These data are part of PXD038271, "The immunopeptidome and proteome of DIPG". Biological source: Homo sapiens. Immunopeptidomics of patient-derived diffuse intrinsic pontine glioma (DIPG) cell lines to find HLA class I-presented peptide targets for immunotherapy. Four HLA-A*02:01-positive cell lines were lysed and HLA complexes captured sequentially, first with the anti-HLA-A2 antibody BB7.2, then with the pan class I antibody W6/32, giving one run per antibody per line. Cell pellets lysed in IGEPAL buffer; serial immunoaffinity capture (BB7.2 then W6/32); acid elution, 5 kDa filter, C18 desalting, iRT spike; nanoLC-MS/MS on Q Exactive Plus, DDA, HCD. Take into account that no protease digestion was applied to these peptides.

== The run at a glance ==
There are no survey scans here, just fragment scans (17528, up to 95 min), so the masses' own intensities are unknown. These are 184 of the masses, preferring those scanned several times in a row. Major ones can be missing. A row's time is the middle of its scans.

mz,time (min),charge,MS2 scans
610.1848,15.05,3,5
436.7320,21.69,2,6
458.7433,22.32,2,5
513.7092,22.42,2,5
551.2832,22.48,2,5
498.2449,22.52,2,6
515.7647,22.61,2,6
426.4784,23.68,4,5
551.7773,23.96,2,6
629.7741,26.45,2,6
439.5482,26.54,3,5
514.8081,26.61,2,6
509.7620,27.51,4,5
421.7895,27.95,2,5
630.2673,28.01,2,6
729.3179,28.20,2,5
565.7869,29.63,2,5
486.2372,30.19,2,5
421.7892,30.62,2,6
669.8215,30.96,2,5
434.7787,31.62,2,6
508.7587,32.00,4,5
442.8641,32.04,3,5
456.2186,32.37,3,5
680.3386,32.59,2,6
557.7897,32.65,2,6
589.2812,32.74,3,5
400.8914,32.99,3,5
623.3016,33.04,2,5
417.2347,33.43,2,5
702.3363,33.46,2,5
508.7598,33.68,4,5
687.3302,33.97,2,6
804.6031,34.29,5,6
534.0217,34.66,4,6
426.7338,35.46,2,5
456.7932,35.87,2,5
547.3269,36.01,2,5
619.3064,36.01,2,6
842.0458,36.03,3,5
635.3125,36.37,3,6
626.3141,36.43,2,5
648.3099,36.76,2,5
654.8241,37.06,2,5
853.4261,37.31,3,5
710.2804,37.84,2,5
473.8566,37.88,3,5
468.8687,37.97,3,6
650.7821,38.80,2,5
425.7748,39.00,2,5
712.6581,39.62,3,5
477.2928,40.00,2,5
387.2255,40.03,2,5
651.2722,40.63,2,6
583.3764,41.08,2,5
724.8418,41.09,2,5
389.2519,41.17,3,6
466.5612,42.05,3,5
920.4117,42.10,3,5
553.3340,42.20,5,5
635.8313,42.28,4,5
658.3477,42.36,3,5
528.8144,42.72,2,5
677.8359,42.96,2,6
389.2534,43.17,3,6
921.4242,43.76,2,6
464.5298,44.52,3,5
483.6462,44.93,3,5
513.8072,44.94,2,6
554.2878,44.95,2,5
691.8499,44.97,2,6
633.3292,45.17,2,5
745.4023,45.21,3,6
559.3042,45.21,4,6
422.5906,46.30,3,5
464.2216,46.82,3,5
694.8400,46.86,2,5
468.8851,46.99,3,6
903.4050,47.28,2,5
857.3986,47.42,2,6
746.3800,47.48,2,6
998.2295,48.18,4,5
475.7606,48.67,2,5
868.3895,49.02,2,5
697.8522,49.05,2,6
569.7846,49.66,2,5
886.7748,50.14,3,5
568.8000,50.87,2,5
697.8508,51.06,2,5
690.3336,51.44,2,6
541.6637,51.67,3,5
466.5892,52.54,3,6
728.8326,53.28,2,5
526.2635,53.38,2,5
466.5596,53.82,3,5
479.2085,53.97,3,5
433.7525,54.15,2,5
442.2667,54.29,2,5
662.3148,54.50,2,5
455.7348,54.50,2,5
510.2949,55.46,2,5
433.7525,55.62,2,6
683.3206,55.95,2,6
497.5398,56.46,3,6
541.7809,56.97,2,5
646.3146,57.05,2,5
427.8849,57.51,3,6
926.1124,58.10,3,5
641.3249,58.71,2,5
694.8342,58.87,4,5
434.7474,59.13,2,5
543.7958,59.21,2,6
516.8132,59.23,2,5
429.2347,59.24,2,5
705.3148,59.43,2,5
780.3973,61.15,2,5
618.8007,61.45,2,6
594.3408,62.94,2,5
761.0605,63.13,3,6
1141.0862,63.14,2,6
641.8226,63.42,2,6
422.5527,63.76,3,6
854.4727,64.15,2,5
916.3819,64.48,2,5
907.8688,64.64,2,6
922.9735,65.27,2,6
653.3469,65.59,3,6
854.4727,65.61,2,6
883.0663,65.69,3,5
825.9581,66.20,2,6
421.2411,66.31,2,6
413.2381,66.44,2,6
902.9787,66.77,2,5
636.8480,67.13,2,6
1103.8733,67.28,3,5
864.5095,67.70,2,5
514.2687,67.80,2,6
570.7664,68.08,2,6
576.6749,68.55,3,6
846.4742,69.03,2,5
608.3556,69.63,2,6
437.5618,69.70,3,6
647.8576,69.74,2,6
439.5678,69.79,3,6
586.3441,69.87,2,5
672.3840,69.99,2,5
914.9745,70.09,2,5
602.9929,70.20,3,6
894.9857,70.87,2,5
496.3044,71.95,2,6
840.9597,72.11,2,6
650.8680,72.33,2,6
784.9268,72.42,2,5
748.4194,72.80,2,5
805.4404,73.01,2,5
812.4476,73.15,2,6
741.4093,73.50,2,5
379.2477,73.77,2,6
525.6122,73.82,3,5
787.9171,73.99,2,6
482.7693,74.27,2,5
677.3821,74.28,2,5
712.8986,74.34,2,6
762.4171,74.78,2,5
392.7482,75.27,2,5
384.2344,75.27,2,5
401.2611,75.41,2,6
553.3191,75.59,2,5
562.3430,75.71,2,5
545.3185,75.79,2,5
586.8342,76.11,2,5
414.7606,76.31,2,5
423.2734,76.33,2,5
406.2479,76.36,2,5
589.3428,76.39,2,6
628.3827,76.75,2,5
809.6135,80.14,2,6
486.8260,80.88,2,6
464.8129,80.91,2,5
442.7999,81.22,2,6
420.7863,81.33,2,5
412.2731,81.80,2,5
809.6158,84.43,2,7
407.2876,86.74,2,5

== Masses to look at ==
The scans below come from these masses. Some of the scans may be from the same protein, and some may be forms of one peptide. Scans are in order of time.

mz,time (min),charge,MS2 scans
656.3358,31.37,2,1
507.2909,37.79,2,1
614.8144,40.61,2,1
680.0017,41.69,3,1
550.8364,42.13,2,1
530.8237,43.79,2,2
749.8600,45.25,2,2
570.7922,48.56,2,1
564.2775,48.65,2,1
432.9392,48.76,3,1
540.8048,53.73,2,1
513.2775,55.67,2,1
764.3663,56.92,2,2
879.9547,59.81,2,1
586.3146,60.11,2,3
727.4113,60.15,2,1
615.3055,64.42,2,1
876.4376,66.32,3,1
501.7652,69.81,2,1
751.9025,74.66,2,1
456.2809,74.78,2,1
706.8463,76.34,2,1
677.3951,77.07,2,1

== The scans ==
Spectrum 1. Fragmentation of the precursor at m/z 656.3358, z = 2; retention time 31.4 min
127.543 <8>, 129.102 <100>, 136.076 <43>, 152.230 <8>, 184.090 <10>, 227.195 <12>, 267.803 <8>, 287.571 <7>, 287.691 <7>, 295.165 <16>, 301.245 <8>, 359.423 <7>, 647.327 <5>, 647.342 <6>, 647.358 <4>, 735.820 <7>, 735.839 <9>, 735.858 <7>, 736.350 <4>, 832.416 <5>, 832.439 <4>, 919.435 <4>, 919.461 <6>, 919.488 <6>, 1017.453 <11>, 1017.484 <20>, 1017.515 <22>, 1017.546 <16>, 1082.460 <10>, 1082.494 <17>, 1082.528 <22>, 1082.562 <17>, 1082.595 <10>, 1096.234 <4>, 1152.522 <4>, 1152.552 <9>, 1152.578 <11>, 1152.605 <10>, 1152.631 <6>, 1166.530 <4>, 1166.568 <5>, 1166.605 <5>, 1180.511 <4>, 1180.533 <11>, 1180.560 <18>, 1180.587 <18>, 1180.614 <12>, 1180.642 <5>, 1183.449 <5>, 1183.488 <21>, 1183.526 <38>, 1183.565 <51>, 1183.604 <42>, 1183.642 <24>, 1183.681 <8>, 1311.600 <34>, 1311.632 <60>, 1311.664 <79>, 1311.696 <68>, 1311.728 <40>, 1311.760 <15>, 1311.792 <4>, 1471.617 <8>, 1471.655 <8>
Rank 1: KTYGRPEGQYL, probability 99%
From: Laminin subunit gamma-3 (LAMC3, Q9Y6N6)
Labelled peaks: immonium Y 136.076; y2 295.165; prec-H2O++ 647.327; b7 832.439; y8 919.461; b9 1017.515; y9 1082.528; a10 1152.578; y10-NH3 1166.530; b10 1180.587; y10 1183.565; prec 1311.664

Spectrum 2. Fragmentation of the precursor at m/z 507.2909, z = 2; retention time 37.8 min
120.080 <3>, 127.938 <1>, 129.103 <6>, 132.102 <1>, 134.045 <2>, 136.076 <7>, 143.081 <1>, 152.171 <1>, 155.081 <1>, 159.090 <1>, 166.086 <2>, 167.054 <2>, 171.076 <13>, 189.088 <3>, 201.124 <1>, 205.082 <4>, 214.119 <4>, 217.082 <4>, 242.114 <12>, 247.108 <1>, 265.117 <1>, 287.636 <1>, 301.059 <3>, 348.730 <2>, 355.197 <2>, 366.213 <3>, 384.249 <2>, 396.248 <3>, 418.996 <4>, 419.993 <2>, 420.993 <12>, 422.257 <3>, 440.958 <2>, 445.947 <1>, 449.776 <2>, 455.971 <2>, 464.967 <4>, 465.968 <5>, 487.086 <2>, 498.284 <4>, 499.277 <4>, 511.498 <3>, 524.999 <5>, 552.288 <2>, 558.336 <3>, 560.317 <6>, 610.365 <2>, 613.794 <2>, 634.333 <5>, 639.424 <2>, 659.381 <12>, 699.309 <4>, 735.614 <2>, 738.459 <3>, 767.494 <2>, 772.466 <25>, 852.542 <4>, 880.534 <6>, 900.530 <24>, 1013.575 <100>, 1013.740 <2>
Rank 1: [Acetyl]-AGALVRKAAD, probability 99%
From: Mitochondrial pyruvate carrier 1 (MPC1, Q9Y5U8)
Labelled peaks: y1 134.045; a2 143.081; b2 171.076; y2 205.082; a3 214.119; b3 242.114; b4 355.197; b8-H2O++ 396.248; y8++ 422.257; prec-H2O++ 498.284; y5 560.317; b6 610.365; y6 659.381; b7 738.459; y7 772.466; a9 852.542; b9 880.534; y9 900.530; prec 1013.575

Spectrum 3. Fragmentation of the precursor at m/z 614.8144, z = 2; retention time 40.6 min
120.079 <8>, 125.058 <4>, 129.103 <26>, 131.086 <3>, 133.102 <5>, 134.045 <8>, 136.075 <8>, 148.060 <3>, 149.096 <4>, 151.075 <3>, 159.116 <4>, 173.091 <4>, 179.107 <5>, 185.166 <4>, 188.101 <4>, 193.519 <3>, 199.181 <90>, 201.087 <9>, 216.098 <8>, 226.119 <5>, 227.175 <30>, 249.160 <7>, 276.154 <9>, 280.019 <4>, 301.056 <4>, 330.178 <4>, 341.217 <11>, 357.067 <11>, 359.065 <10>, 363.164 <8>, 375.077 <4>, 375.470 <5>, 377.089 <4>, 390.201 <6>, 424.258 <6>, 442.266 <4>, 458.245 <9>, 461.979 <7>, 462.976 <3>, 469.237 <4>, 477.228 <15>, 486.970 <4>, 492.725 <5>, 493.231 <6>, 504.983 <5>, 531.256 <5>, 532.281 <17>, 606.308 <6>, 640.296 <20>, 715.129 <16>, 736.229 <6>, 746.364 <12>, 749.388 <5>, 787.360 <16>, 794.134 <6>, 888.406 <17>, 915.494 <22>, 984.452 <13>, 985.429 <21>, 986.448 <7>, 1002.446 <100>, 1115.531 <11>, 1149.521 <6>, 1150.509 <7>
Rank 1: IINTFYSNKE, probability 99%
From: Heat shock protein HSP 90-beta (HSP90AB1, P08238) (or a close relative)
Labelled peaks: immonium F 120.079; immonium Y 136.075; y1 148.060; NT-CO internal 188.101; a2 199.181; NT internal 216.098; b2 227.175; y2 276.154; SNK internal 330.178; b3 341.217; NTF internal 363.164; y3 390.201; b4-H2O 424.258; b4 442.266; y4 477.228; y8-H2O++ 492.725; b9-H2O++ 532.281; prec-NH3++ 606.308; y5 640.296; y6 787.360; y7 888.406; y8-H2O 984.452; y8-NH3 985.429; y8 1002.446; y9 1115.531

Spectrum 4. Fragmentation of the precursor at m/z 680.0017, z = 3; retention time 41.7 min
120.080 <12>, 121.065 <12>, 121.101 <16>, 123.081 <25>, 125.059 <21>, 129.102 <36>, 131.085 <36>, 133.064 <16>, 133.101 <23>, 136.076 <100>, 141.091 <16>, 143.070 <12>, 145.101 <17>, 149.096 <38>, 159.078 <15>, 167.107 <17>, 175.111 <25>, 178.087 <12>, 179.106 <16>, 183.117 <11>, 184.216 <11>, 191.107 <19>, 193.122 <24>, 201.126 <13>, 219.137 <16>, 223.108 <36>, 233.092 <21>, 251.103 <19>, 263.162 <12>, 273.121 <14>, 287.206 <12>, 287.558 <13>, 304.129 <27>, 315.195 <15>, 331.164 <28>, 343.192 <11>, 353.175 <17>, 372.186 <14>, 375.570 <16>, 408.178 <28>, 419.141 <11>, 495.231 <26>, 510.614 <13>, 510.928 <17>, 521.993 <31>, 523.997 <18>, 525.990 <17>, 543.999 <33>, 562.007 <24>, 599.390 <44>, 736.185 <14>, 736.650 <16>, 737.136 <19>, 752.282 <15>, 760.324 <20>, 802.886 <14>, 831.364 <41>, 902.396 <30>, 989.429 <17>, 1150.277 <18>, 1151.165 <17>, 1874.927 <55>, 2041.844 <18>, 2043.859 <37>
Rank 1: YSALAKTLNSSAASQHPEY, probability 90%
From: Nocturnin (NOCT, Q9UK39)
Labelled peaks: immonium Y 136.076; a2 223.108; b2-H2O 233.092; b2 251.103; y4++ 273.121; b3-H2O 304.129; y3 408.178; y6 760.324; y7 831.364; y8 902.396; y9 989.429; y18 1874.927

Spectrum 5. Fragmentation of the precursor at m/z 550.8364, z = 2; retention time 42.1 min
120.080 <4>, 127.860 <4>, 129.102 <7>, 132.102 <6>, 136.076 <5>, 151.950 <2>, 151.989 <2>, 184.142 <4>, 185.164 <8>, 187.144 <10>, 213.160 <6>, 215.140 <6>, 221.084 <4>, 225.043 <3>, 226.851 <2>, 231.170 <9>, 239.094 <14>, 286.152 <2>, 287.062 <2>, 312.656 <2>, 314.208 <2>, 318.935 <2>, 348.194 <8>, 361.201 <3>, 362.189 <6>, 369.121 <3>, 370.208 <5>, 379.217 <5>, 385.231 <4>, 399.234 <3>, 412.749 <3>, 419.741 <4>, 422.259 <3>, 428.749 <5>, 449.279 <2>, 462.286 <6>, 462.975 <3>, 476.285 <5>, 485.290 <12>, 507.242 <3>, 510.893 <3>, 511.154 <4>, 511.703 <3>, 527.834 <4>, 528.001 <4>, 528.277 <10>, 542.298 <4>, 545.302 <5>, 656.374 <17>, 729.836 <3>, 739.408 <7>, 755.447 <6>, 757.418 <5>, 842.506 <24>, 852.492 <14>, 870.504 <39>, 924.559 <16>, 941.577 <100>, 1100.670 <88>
Rank 1: RELEKTLVI, probability 99%
From: Procollagen galactosyltransferase 2 (COLGALT2, Q8IYK4)
Labelled peaks: y1 132.102; y2-H2O 213.160; y2 231.170; b2 286.152; TLV internal 314.208; b6-H2O++ 370.208; b6++ 379.217; b3 399.234; b8-H2O++ 476.285; b8++ 485.290; b4 528.277; b5 656.374; b6-H2O 739.408; b6 757.418; a7 842.506; b7-H2O 852.492; b7 870.504; prec 1100.670

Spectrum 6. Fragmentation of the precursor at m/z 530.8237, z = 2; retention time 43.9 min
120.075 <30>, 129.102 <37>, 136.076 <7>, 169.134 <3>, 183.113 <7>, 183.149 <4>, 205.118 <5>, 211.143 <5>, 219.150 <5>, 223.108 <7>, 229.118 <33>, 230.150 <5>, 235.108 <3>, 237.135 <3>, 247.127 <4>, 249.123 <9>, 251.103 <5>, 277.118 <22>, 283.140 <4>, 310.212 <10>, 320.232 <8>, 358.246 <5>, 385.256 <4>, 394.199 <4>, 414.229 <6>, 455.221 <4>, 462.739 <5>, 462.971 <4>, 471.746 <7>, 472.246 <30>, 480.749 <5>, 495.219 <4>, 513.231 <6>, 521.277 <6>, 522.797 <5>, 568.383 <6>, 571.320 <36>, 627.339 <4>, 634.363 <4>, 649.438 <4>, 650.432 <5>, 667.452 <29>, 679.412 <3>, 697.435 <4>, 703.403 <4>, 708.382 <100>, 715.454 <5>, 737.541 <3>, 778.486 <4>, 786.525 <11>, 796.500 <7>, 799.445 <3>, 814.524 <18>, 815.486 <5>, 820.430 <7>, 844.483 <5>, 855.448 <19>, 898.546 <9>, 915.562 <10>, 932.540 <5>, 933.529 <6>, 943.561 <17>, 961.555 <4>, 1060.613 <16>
Rank 1: KTKPIVFEV, probability 99%
From: Kinesin-like protein KIF1B (KIF1B, O60333)
Labelled peaks: b4-H2O++ 219.150; y2-H2O 229.118; b2 230.150; y2 247.127; PIV internal 310.212; b3 358.246; y3 394.199; b5 568.383; b6-H2O 649.438; b6-NH3 650.432; b6 667.452; y6 703.403; a7 786.525; b7-H2O 796.500; b7 814.524; a8 915.562; y8 932.540; b8 943.561

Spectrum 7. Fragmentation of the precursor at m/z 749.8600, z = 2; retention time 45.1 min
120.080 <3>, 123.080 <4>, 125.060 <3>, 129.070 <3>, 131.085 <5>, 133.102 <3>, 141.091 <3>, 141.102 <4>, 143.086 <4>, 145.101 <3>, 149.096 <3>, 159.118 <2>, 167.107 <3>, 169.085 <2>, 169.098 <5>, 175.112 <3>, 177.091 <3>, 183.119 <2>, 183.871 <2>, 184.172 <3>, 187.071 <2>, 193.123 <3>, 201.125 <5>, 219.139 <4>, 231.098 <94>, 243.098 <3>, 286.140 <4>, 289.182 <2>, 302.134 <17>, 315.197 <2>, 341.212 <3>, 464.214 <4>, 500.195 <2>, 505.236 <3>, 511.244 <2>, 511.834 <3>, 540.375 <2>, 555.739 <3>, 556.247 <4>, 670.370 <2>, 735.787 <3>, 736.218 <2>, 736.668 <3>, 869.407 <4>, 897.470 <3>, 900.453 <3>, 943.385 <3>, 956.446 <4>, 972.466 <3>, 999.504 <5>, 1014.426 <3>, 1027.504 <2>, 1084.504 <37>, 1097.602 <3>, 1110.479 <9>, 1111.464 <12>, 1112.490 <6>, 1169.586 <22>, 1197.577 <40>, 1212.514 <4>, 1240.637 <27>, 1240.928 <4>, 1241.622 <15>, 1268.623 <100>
Rank 1: [Acetyl]-AEEQVNRSAGLAPD, probability 99%
From: Adenosine 5'-monophosphoramidase HINT3 (HINT3, Q9NQE9)
Labelled peaks: AP-CO internal 141.102; AP internal 169.098; y2 231.098; b2 243.098; y3 302.134; b4 500.195; b9-H2O++ 505.236; b7 869.407; y9 900.453; b8 956.446; y10 999.504; b10 1084.504; a11 1169.586; b11 1197.577; b12 1268.623

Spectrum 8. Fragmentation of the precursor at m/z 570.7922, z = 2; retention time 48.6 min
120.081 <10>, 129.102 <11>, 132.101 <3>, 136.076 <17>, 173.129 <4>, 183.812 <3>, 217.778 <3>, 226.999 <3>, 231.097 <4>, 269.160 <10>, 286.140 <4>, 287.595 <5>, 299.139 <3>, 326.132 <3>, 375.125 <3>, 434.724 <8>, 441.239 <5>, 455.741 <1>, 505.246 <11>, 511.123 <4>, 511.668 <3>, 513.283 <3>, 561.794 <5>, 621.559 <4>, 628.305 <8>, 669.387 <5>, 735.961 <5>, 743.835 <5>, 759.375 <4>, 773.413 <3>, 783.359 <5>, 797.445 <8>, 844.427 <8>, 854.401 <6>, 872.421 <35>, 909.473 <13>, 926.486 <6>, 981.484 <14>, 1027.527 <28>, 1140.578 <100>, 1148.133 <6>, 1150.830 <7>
Rank 1: [Acetyl]-ATEQRPFHL, probability 99%
From: Saccharopine dehydrogenase-like oxidoreductase (SCCPDH, Q8NBX0)
Labelled peaks: immonium F 120.081; y1 132.101; y2 269.160; b3-H2O 326.132; b8++ 505.246; y4 513.283; prec-H2O++ 561.794; b5 628.305; y5 669.387; y6 797.445; a7 844.427; b7-H2O 854.401; b7 872.421; y7-NH3 909.473; y7 926.486; y8 1027.527; prec 1140.578

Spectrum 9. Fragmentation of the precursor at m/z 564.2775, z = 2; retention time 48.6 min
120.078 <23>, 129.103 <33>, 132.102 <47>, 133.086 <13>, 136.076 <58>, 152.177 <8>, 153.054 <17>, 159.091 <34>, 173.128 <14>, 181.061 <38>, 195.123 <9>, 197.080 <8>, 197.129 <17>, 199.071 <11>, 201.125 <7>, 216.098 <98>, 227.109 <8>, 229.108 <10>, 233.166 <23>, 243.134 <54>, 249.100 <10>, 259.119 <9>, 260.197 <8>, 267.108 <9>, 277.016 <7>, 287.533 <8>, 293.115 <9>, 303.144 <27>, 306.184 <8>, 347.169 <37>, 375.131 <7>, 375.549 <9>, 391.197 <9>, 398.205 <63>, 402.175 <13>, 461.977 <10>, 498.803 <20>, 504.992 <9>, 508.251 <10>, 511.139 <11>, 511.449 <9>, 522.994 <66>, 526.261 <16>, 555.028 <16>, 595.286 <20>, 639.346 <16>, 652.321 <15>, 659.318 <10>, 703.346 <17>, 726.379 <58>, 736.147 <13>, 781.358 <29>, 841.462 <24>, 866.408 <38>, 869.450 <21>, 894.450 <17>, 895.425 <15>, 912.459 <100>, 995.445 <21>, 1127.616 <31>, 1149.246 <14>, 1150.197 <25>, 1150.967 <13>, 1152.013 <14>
Rank 1: SQWSLQHEI, probability 99%
From: Nucleoporin SEH1 (SEH1L, Q96EE3)
Labelled peaks: y1 132.102; immonium W 159.091; b2-NH3 199.071; b2 216.098; y2-H2O 243.134; y3 398.205; b3 402.175; y4-H2O 508.251; y4 526.261; y5 639.346; y6 726.379; y7-H2O 894.450; y7-NH3 895.425; y7 912.459

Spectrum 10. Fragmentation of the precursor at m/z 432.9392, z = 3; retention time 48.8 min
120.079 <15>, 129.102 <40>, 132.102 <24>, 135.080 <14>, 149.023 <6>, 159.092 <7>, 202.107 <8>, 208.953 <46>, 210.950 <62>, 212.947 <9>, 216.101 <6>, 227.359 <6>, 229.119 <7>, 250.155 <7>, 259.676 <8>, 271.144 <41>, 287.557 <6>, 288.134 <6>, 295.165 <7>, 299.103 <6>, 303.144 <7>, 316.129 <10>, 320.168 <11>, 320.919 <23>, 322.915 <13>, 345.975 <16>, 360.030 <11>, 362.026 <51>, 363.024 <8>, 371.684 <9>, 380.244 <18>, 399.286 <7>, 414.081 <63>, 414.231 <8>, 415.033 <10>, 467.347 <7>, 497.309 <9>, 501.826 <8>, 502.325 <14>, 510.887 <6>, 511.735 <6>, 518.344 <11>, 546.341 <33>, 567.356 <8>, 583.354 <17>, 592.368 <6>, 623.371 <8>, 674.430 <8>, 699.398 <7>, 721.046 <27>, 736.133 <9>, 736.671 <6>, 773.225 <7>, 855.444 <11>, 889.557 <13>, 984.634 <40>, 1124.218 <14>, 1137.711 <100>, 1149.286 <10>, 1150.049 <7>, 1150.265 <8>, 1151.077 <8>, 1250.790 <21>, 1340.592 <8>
Rank 1: YRLLKSKLYL, probability 99%
From: Microsomal glutathione S-transferase 1 (MGST1, P10620)
Labelled peaks: y1 132.102; y2 295.165; b2-NH3 303.144; b2 320.168; b8++ 501.826; a4 518.344; b4 546.341; b9++ 583.354; y5 623.371; b5 674.430; b7 889.557; b8-H2O 984.634

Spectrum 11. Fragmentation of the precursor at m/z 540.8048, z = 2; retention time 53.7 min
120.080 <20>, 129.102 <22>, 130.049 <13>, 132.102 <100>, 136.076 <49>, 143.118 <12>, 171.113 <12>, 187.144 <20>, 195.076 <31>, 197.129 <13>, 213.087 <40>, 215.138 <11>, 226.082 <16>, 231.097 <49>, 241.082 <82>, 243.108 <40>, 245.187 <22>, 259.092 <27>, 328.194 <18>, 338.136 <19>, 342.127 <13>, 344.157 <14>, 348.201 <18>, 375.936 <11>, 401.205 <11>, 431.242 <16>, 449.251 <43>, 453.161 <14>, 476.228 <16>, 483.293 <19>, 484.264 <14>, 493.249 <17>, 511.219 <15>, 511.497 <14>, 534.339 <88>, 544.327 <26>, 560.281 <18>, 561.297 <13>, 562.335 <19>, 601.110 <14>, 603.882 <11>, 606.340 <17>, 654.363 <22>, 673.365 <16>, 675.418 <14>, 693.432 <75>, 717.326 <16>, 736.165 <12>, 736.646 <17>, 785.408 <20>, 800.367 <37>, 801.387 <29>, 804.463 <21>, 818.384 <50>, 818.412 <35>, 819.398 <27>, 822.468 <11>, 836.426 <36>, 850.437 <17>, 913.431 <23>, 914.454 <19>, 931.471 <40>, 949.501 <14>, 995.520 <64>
Rank 1: QQHVIETLI, probability 95%
From: T-complex protein 1 subunit epsilon (CCT5, P48643)
Labelled peaks: y1 132.102; y2 245.187; b4-NH3 476.228; b4 493.249; b5 606.340; b7-H2O 818.412; b7-NH3 819.398; b7 836.426; b8 949.501

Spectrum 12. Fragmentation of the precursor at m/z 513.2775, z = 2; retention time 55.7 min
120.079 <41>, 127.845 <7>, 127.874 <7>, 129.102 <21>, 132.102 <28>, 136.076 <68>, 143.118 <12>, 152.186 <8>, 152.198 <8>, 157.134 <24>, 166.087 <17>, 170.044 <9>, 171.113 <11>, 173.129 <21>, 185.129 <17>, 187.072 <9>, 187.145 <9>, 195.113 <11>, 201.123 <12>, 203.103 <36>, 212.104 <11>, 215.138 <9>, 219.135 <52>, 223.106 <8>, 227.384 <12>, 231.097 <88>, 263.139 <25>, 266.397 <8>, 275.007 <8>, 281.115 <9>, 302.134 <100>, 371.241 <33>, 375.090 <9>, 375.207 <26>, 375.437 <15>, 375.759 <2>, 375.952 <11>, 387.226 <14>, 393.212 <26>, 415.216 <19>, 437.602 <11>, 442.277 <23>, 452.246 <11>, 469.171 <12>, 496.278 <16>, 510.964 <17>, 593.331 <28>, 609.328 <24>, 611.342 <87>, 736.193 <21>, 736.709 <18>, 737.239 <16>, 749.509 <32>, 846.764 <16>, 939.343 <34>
Rank 1: TEALPPPTSL, probability 99%
From: Procollagen galactosyltransferase 2 (COLGALT2, Q8IYK4)
Labelled peaks: y1 132.102; y2-H2O 201.123; a2 203.103; y2 219.135; b2 231.097; b3 302.134; a4 387.226; PPPT internal 393.212; b4 415.216; y5-H2O 496.278; y6-H2O 593.331; b6 609.328; y6 611.342

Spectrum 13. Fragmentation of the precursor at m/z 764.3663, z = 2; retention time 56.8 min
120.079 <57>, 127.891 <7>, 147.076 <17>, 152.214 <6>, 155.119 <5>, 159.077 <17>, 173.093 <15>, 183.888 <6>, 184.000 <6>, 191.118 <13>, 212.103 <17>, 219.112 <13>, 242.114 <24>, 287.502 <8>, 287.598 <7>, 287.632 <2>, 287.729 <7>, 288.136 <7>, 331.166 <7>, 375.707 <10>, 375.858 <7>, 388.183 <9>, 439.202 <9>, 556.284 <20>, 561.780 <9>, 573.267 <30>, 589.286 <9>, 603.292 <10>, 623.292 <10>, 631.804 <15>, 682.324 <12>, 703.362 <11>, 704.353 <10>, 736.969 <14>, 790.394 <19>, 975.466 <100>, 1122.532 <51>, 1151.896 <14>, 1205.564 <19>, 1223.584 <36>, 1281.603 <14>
Rank 1: AFTVHFSGQFTGTAG, probability 99%
From: Wilms tumor protein (WT1, P19544)
Labelled peaks: immonium F 120.079; y2 147.076; TG internal 159.077; TA internal 173.093; a2 191.118; b2 219.112; y5-H2O 388.183; b5 556.284; b10++ 561.780; b11-H2O++ 603.292; b12-H2O++ 631.804; b13-H2O++ 682.324; b6 703.362; b7 790.394; b9 975.466; b10 1122.532; b11-H2O 1205.564; b11 1223.584

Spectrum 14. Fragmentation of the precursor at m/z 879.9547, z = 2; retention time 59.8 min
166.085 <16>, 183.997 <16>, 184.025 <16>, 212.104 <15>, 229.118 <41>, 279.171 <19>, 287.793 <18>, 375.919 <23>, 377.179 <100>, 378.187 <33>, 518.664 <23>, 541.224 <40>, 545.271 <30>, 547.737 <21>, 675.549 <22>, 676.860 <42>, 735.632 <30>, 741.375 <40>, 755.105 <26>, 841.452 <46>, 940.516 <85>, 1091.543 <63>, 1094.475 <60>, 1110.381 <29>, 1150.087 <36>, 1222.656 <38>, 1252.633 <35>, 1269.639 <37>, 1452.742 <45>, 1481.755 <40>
Rank 1: VELQNTRVPNAEEIF, probability 90%
From: Threonine--tRNA ligase, mitochondrial (TARS2, Q9BW92)
Labelled peaks: y1 166.085; b2 229.118; y2 279.171; PNAEE internal 541.224; b7 841.452; b8 940.516; b11 1222.656

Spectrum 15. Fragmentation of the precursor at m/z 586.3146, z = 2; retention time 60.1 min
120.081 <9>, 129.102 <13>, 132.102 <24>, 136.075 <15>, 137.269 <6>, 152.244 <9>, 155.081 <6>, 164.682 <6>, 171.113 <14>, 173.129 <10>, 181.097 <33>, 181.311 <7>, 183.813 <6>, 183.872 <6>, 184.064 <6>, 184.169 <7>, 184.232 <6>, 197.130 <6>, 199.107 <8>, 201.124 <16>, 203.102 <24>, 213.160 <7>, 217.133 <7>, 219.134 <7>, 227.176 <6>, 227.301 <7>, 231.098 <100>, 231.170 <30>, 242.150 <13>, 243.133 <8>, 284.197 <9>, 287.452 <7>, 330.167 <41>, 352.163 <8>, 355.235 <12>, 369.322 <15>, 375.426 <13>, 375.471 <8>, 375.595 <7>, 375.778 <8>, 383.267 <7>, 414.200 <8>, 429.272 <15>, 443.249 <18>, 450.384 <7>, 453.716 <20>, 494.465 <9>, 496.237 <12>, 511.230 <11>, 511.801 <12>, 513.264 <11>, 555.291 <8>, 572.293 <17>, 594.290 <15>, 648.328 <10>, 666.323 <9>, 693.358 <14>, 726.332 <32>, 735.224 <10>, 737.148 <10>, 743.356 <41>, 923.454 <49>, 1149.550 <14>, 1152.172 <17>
Rank 1: TEVLEGNPTVL, probability 99%
From: Zinc finger and BTB domain-containing protein 43 (ZBTB43, O43298)
Labelled peaks: y1 132.102; PT-CO internal 171.113; TV-CO internal 173.129; PT-H2O internal 181.097; PT internal 199.107; TV internal 201.124; a2 203.102; y2-H2O 213.160; b2 231.098; y2 231.170; LE internal 243.133; b3 330.167; LEGN internal 414.200; y4 429.272; b4 443.249; b5 572.293; b7-NH3 726.332; b7 743.356; b9-H2O 923.454

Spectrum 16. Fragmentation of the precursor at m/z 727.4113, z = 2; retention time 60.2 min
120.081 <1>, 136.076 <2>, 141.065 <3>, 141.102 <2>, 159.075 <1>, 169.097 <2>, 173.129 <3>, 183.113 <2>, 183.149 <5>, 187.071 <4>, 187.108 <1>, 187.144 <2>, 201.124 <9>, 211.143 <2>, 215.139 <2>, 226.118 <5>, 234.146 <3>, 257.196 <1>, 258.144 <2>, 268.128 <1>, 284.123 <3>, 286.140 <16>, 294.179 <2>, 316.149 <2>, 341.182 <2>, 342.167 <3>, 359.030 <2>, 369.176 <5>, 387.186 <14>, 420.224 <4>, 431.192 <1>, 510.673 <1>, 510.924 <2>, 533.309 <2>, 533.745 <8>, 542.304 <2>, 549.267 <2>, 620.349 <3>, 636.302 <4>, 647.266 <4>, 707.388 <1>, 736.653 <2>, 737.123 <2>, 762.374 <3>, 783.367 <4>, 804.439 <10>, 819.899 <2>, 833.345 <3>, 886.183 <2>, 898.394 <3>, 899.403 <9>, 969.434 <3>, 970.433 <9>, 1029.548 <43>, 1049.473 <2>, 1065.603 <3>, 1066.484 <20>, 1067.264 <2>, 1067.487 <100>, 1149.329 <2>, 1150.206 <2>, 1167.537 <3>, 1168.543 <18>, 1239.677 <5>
Rank 1: LTPLPQPNRALSF, probability 85%
From: Microsomal glutathione S-transferase 1 (MGST1, P10620)
Labelled peaks: immonium F 120.081; a2 187.144; b2 215.139; b3-H2O 294.179; y11++ 620.349; y6 707.388; y7 804.439; y9 1029.548; y11 1239.677

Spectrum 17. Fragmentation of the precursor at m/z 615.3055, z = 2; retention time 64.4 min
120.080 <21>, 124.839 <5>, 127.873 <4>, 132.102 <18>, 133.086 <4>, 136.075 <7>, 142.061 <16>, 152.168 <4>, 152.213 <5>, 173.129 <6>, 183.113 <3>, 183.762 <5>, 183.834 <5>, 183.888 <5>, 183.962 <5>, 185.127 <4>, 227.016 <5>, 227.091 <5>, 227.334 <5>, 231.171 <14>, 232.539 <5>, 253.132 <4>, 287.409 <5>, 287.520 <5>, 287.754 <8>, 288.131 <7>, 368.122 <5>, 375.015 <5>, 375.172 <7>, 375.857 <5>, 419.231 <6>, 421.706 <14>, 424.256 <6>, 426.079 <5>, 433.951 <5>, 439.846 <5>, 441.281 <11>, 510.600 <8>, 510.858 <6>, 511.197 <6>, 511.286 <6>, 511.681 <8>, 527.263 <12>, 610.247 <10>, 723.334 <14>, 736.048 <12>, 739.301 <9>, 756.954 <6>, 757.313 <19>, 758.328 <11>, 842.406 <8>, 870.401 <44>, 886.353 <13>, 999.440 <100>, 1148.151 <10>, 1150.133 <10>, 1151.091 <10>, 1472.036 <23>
Rank 1: FEIHDDIEVL, probability 99%
From: Transcription factor Dp-1 (TFDP1, Q14186) (or a close relative)
Labelled peaks: immonium F 120.080; y1 132.102; y2 231.171; HDD internal 368.122; b4 527.263; b6-H2O 739.301; b6 757.313; a7 842.406; b7 870.401; b8 999.440

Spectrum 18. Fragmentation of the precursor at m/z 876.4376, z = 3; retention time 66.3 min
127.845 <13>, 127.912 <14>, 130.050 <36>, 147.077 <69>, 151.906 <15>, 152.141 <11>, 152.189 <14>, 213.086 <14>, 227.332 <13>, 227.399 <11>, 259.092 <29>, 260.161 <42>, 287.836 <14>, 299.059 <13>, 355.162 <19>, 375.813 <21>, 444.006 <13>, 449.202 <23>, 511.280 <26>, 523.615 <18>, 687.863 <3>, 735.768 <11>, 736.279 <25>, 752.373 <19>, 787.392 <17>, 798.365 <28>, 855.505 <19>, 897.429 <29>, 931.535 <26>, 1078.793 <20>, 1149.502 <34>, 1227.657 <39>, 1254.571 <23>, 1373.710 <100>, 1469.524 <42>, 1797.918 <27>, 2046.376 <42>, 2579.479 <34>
Rank 1: EEVPAADLSDQVPDTESETKILLQ, probability 60%
From: Complement C3 (C3, Q2UVX4, Bos taurus), a common contaminant, if the peptide is right
Labelled peaks: y1-NH3 130.050; y1 147.077; b2 259.092; y2 260.161; PAAD internal 355.162; y8 931.535; b12 1254.571; y12 1373.710

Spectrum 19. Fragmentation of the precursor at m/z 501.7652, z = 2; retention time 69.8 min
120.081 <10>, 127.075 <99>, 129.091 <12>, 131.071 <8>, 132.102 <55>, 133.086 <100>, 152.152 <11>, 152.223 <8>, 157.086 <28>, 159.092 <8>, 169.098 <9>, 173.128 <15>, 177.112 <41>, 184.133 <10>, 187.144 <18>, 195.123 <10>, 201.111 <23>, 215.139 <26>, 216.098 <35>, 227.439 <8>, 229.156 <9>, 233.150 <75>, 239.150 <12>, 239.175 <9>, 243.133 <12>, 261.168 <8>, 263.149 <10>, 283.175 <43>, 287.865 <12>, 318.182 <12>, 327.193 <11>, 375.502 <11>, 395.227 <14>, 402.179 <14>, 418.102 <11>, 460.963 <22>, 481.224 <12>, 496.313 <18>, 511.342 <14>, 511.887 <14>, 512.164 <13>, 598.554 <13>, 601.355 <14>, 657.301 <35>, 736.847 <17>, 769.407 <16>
Rank 1: SQWSPALTI, probability 99%
From: Ubiquitin-conjugating enzyme E2 D3 (UBE2D3, P61077) (or a close relative)
Labelled peaks: y1 132.102; immonium W 159.092; y2-H2O 215.139; b2 216.098; y2 233.150; b3 402.179; y5-H2O 496.313; y6 601.355; b6 657.301

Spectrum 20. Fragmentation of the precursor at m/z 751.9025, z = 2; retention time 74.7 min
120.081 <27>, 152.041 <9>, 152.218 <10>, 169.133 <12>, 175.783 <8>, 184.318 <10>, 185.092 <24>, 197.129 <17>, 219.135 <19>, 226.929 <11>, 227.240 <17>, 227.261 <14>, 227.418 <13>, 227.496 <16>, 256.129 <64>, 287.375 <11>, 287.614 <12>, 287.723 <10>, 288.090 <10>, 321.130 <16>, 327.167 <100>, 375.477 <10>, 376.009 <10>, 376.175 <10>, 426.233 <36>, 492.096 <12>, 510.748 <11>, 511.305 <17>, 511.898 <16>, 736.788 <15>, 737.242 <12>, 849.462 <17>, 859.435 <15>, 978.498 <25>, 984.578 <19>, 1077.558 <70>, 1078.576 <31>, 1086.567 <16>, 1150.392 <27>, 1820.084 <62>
Rank 1: [Acetyl]-AAAAVVEFQRAQSL, probability 99%
From: 26S proteasome non-ATPase regulatory subunit 11 (PSMD11, O00231)
Labelled peaks: immonium F 120.081; b2 185.092; y2 219.135; b3 256.129; b4 327.167; b5 426.233; y7 849.462; y8 978.498; y9 1077.558

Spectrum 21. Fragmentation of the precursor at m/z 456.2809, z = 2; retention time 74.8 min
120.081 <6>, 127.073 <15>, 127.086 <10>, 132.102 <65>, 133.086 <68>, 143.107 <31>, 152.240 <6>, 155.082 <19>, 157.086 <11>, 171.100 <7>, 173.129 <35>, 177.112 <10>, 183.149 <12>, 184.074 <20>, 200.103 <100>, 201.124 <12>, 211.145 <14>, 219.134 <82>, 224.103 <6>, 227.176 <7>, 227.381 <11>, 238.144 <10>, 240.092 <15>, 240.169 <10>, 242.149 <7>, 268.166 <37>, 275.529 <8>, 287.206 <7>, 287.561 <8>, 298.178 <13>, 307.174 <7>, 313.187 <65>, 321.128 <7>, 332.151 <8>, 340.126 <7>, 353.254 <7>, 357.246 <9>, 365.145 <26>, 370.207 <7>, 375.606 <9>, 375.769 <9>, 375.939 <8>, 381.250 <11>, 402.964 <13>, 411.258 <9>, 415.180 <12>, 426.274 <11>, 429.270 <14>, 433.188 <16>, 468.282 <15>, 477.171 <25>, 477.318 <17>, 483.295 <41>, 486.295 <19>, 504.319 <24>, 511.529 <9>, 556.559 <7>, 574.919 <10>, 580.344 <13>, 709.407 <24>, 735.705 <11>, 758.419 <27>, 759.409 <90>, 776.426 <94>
Rank 1: AQILGPLSI, probability 99%
From: Ubiquitin-associated domain-containing protein 2 (UBAC2, Q8NBM4)
Labelled peaks: y1 132.102; b2 200.103; y2-H2O 201.124; y2 219.134; LGP internal 268.166; PLS internal 298.178; b3 313.187; ILGP internal 381.250; y4-H2O 411.258; b4 426.274; y4 429.270; y5-H2O 468.282; b5 483.295; y5 486.295; b6 580.344

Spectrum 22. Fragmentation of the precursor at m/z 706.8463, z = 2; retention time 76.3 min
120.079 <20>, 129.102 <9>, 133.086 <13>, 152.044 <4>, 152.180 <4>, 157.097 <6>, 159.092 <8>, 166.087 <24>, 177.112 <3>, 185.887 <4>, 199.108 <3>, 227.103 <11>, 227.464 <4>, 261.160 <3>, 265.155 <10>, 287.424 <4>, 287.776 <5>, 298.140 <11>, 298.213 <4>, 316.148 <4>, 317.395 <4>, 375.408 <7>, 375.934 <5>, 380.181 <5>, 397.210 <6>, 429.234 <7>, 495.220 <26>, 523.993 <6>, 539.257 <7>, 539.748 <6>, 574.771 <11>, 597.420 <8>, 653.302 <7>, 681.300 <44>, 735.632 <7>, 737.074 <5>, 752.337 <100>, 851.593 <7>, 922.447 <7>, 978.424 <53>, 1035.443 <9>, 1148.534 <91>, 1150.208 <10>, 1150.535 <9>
Rank 1: DELHWAPELGVF, probability 95%
From: Mannosyl-oligosaccharide glucosidase (MOGS, Q13724)
Labelled peaks: immonium F 120.079; GV-CO internal 129.102; GV internal 157.097; immonium W 159.092; y1 166.087; PE-CO internal 199.108; PE internal 227.103; y2 265.155; APE internal 298.140; PELG internal 397.210; b4 495.220; b10++ 574.771; a5 653.302; b5 681.300; b6 752.337; b8 978.424; b10 1148.534

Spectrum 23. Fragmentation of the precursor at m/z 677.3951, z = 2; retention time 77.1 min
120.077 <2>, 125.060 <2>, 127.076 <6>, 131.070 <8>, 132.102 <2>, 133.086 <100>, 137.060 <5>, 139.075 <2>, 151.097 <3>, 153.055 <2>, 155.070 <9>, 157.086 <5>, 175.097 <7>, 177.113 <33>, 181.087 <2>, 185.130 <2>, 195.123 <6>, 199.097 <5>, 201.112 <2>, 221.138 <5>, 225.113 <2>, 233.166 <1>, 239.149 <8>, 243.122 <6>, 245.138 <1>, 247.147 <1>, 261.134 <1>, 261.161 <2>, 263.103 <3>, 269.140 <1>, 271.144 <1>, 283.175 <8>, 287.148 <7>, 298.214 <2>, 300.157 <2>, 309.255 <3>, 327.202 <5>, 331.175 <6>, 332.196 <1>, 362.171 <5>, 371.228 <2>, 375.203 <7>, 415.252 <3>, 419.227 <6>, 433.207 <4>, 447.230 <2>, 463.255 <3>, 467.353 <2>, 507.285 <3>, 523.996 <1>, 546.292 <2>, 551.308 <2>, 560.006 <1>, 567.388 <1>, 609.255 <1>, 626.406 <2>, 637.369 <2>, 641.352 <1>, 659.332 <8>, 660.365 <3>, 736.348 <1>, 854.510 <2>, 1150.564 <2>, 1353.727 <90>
Rank 1: none found

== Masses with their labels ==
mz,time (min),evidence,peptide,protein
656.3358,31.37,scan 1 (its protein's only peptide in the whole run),KTYGRPEGQYL,LAMC3 (rests on one peptide)
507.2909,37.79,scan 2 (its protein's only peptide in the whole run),[Acetyl]-AGALVRKAAD,MPC1 (rests on one peptide)
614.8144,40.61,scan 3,IINTFYSNKE,HSP90AB1 (or a close relative)
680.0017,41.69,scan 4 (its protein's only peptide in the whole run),YSALAKTLNSSAASQHPEY,NOCT (rests on one peptide)
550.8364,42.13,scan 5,RELEKTLVI,COLGALT2
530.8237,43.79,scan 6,KTKPIVFEV,KIF1B
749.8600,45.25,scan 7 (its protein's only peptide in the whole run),[Acetyl]-AEEQVNRSAGLAPD,HINT3 (rests on one peptide)
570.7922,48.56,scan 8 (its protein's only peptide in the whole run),[Acetyl]-ATEQRPFHL,SCCPDH (rests on one peptide)
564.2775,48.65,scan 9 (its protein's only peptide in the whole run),SQWSLQHEI,SEH1L (rests on one peptide)
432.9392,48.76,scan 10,YRLLKSKLYL,MGST1
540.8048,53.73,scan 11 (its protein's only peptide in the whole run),QQHVIETLI,CCT5 (rests on one peptide)
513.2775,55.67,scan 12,TEALPPPTSL,COLGALT2
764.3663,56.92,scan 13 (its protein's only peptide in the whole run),AFTVHFSGQFTGTAG,WT1 (rests on one peptide)
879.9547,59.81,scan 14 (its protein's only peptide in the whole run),VELQNTRVPNAEEIF,TARS2 (rests on one peptide)
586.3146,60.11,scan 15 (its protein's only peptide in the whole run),TEVLEGNPTVL,ZBTB43 (rests on one peptide)
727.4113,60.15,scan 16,LTPLPQPNRALSF,MGST1
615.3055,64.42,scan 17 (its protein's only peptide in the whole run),FEIHDDIEVL,TFDP1 (or a close relative) (rests on one peptide)
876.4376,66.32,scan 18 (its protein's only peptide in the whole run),EEVPAADLSDQVPDTESETKILLQ (uncertain),"C3 of Bos taurus, a contaminant, if the peptide is right (rests on one peptide)"
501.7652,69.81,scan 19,SQWSPALTI,UBE2D3 (or a close relative)
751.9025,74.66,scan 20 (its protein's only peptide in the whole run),[Acetyl]-AAAAVVEFQRAQSL,PSMD11 (rests on one peptide)
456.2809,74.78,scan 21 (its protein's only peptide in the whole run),AQILGPLSI,UBAC2 (rests on one peptide)
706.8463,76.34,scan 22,DELHWAPELGVF,MOGS
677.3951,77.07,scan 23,unknown,-

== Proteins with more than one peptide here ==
- Scans 5 and 12: 2 peptides of Procollagen galactosyltransferase 2 (COLGALT2, Q8IYK4). These scans cover residues 427-435 and 608-617 of its 626 residues.
- Scans 10 and 16: 2 peptides of Microsomal glutathione S-transferase 1 (MGST1, P10620). These scans cover residues 122-134 and 146-155 of its 155 residues.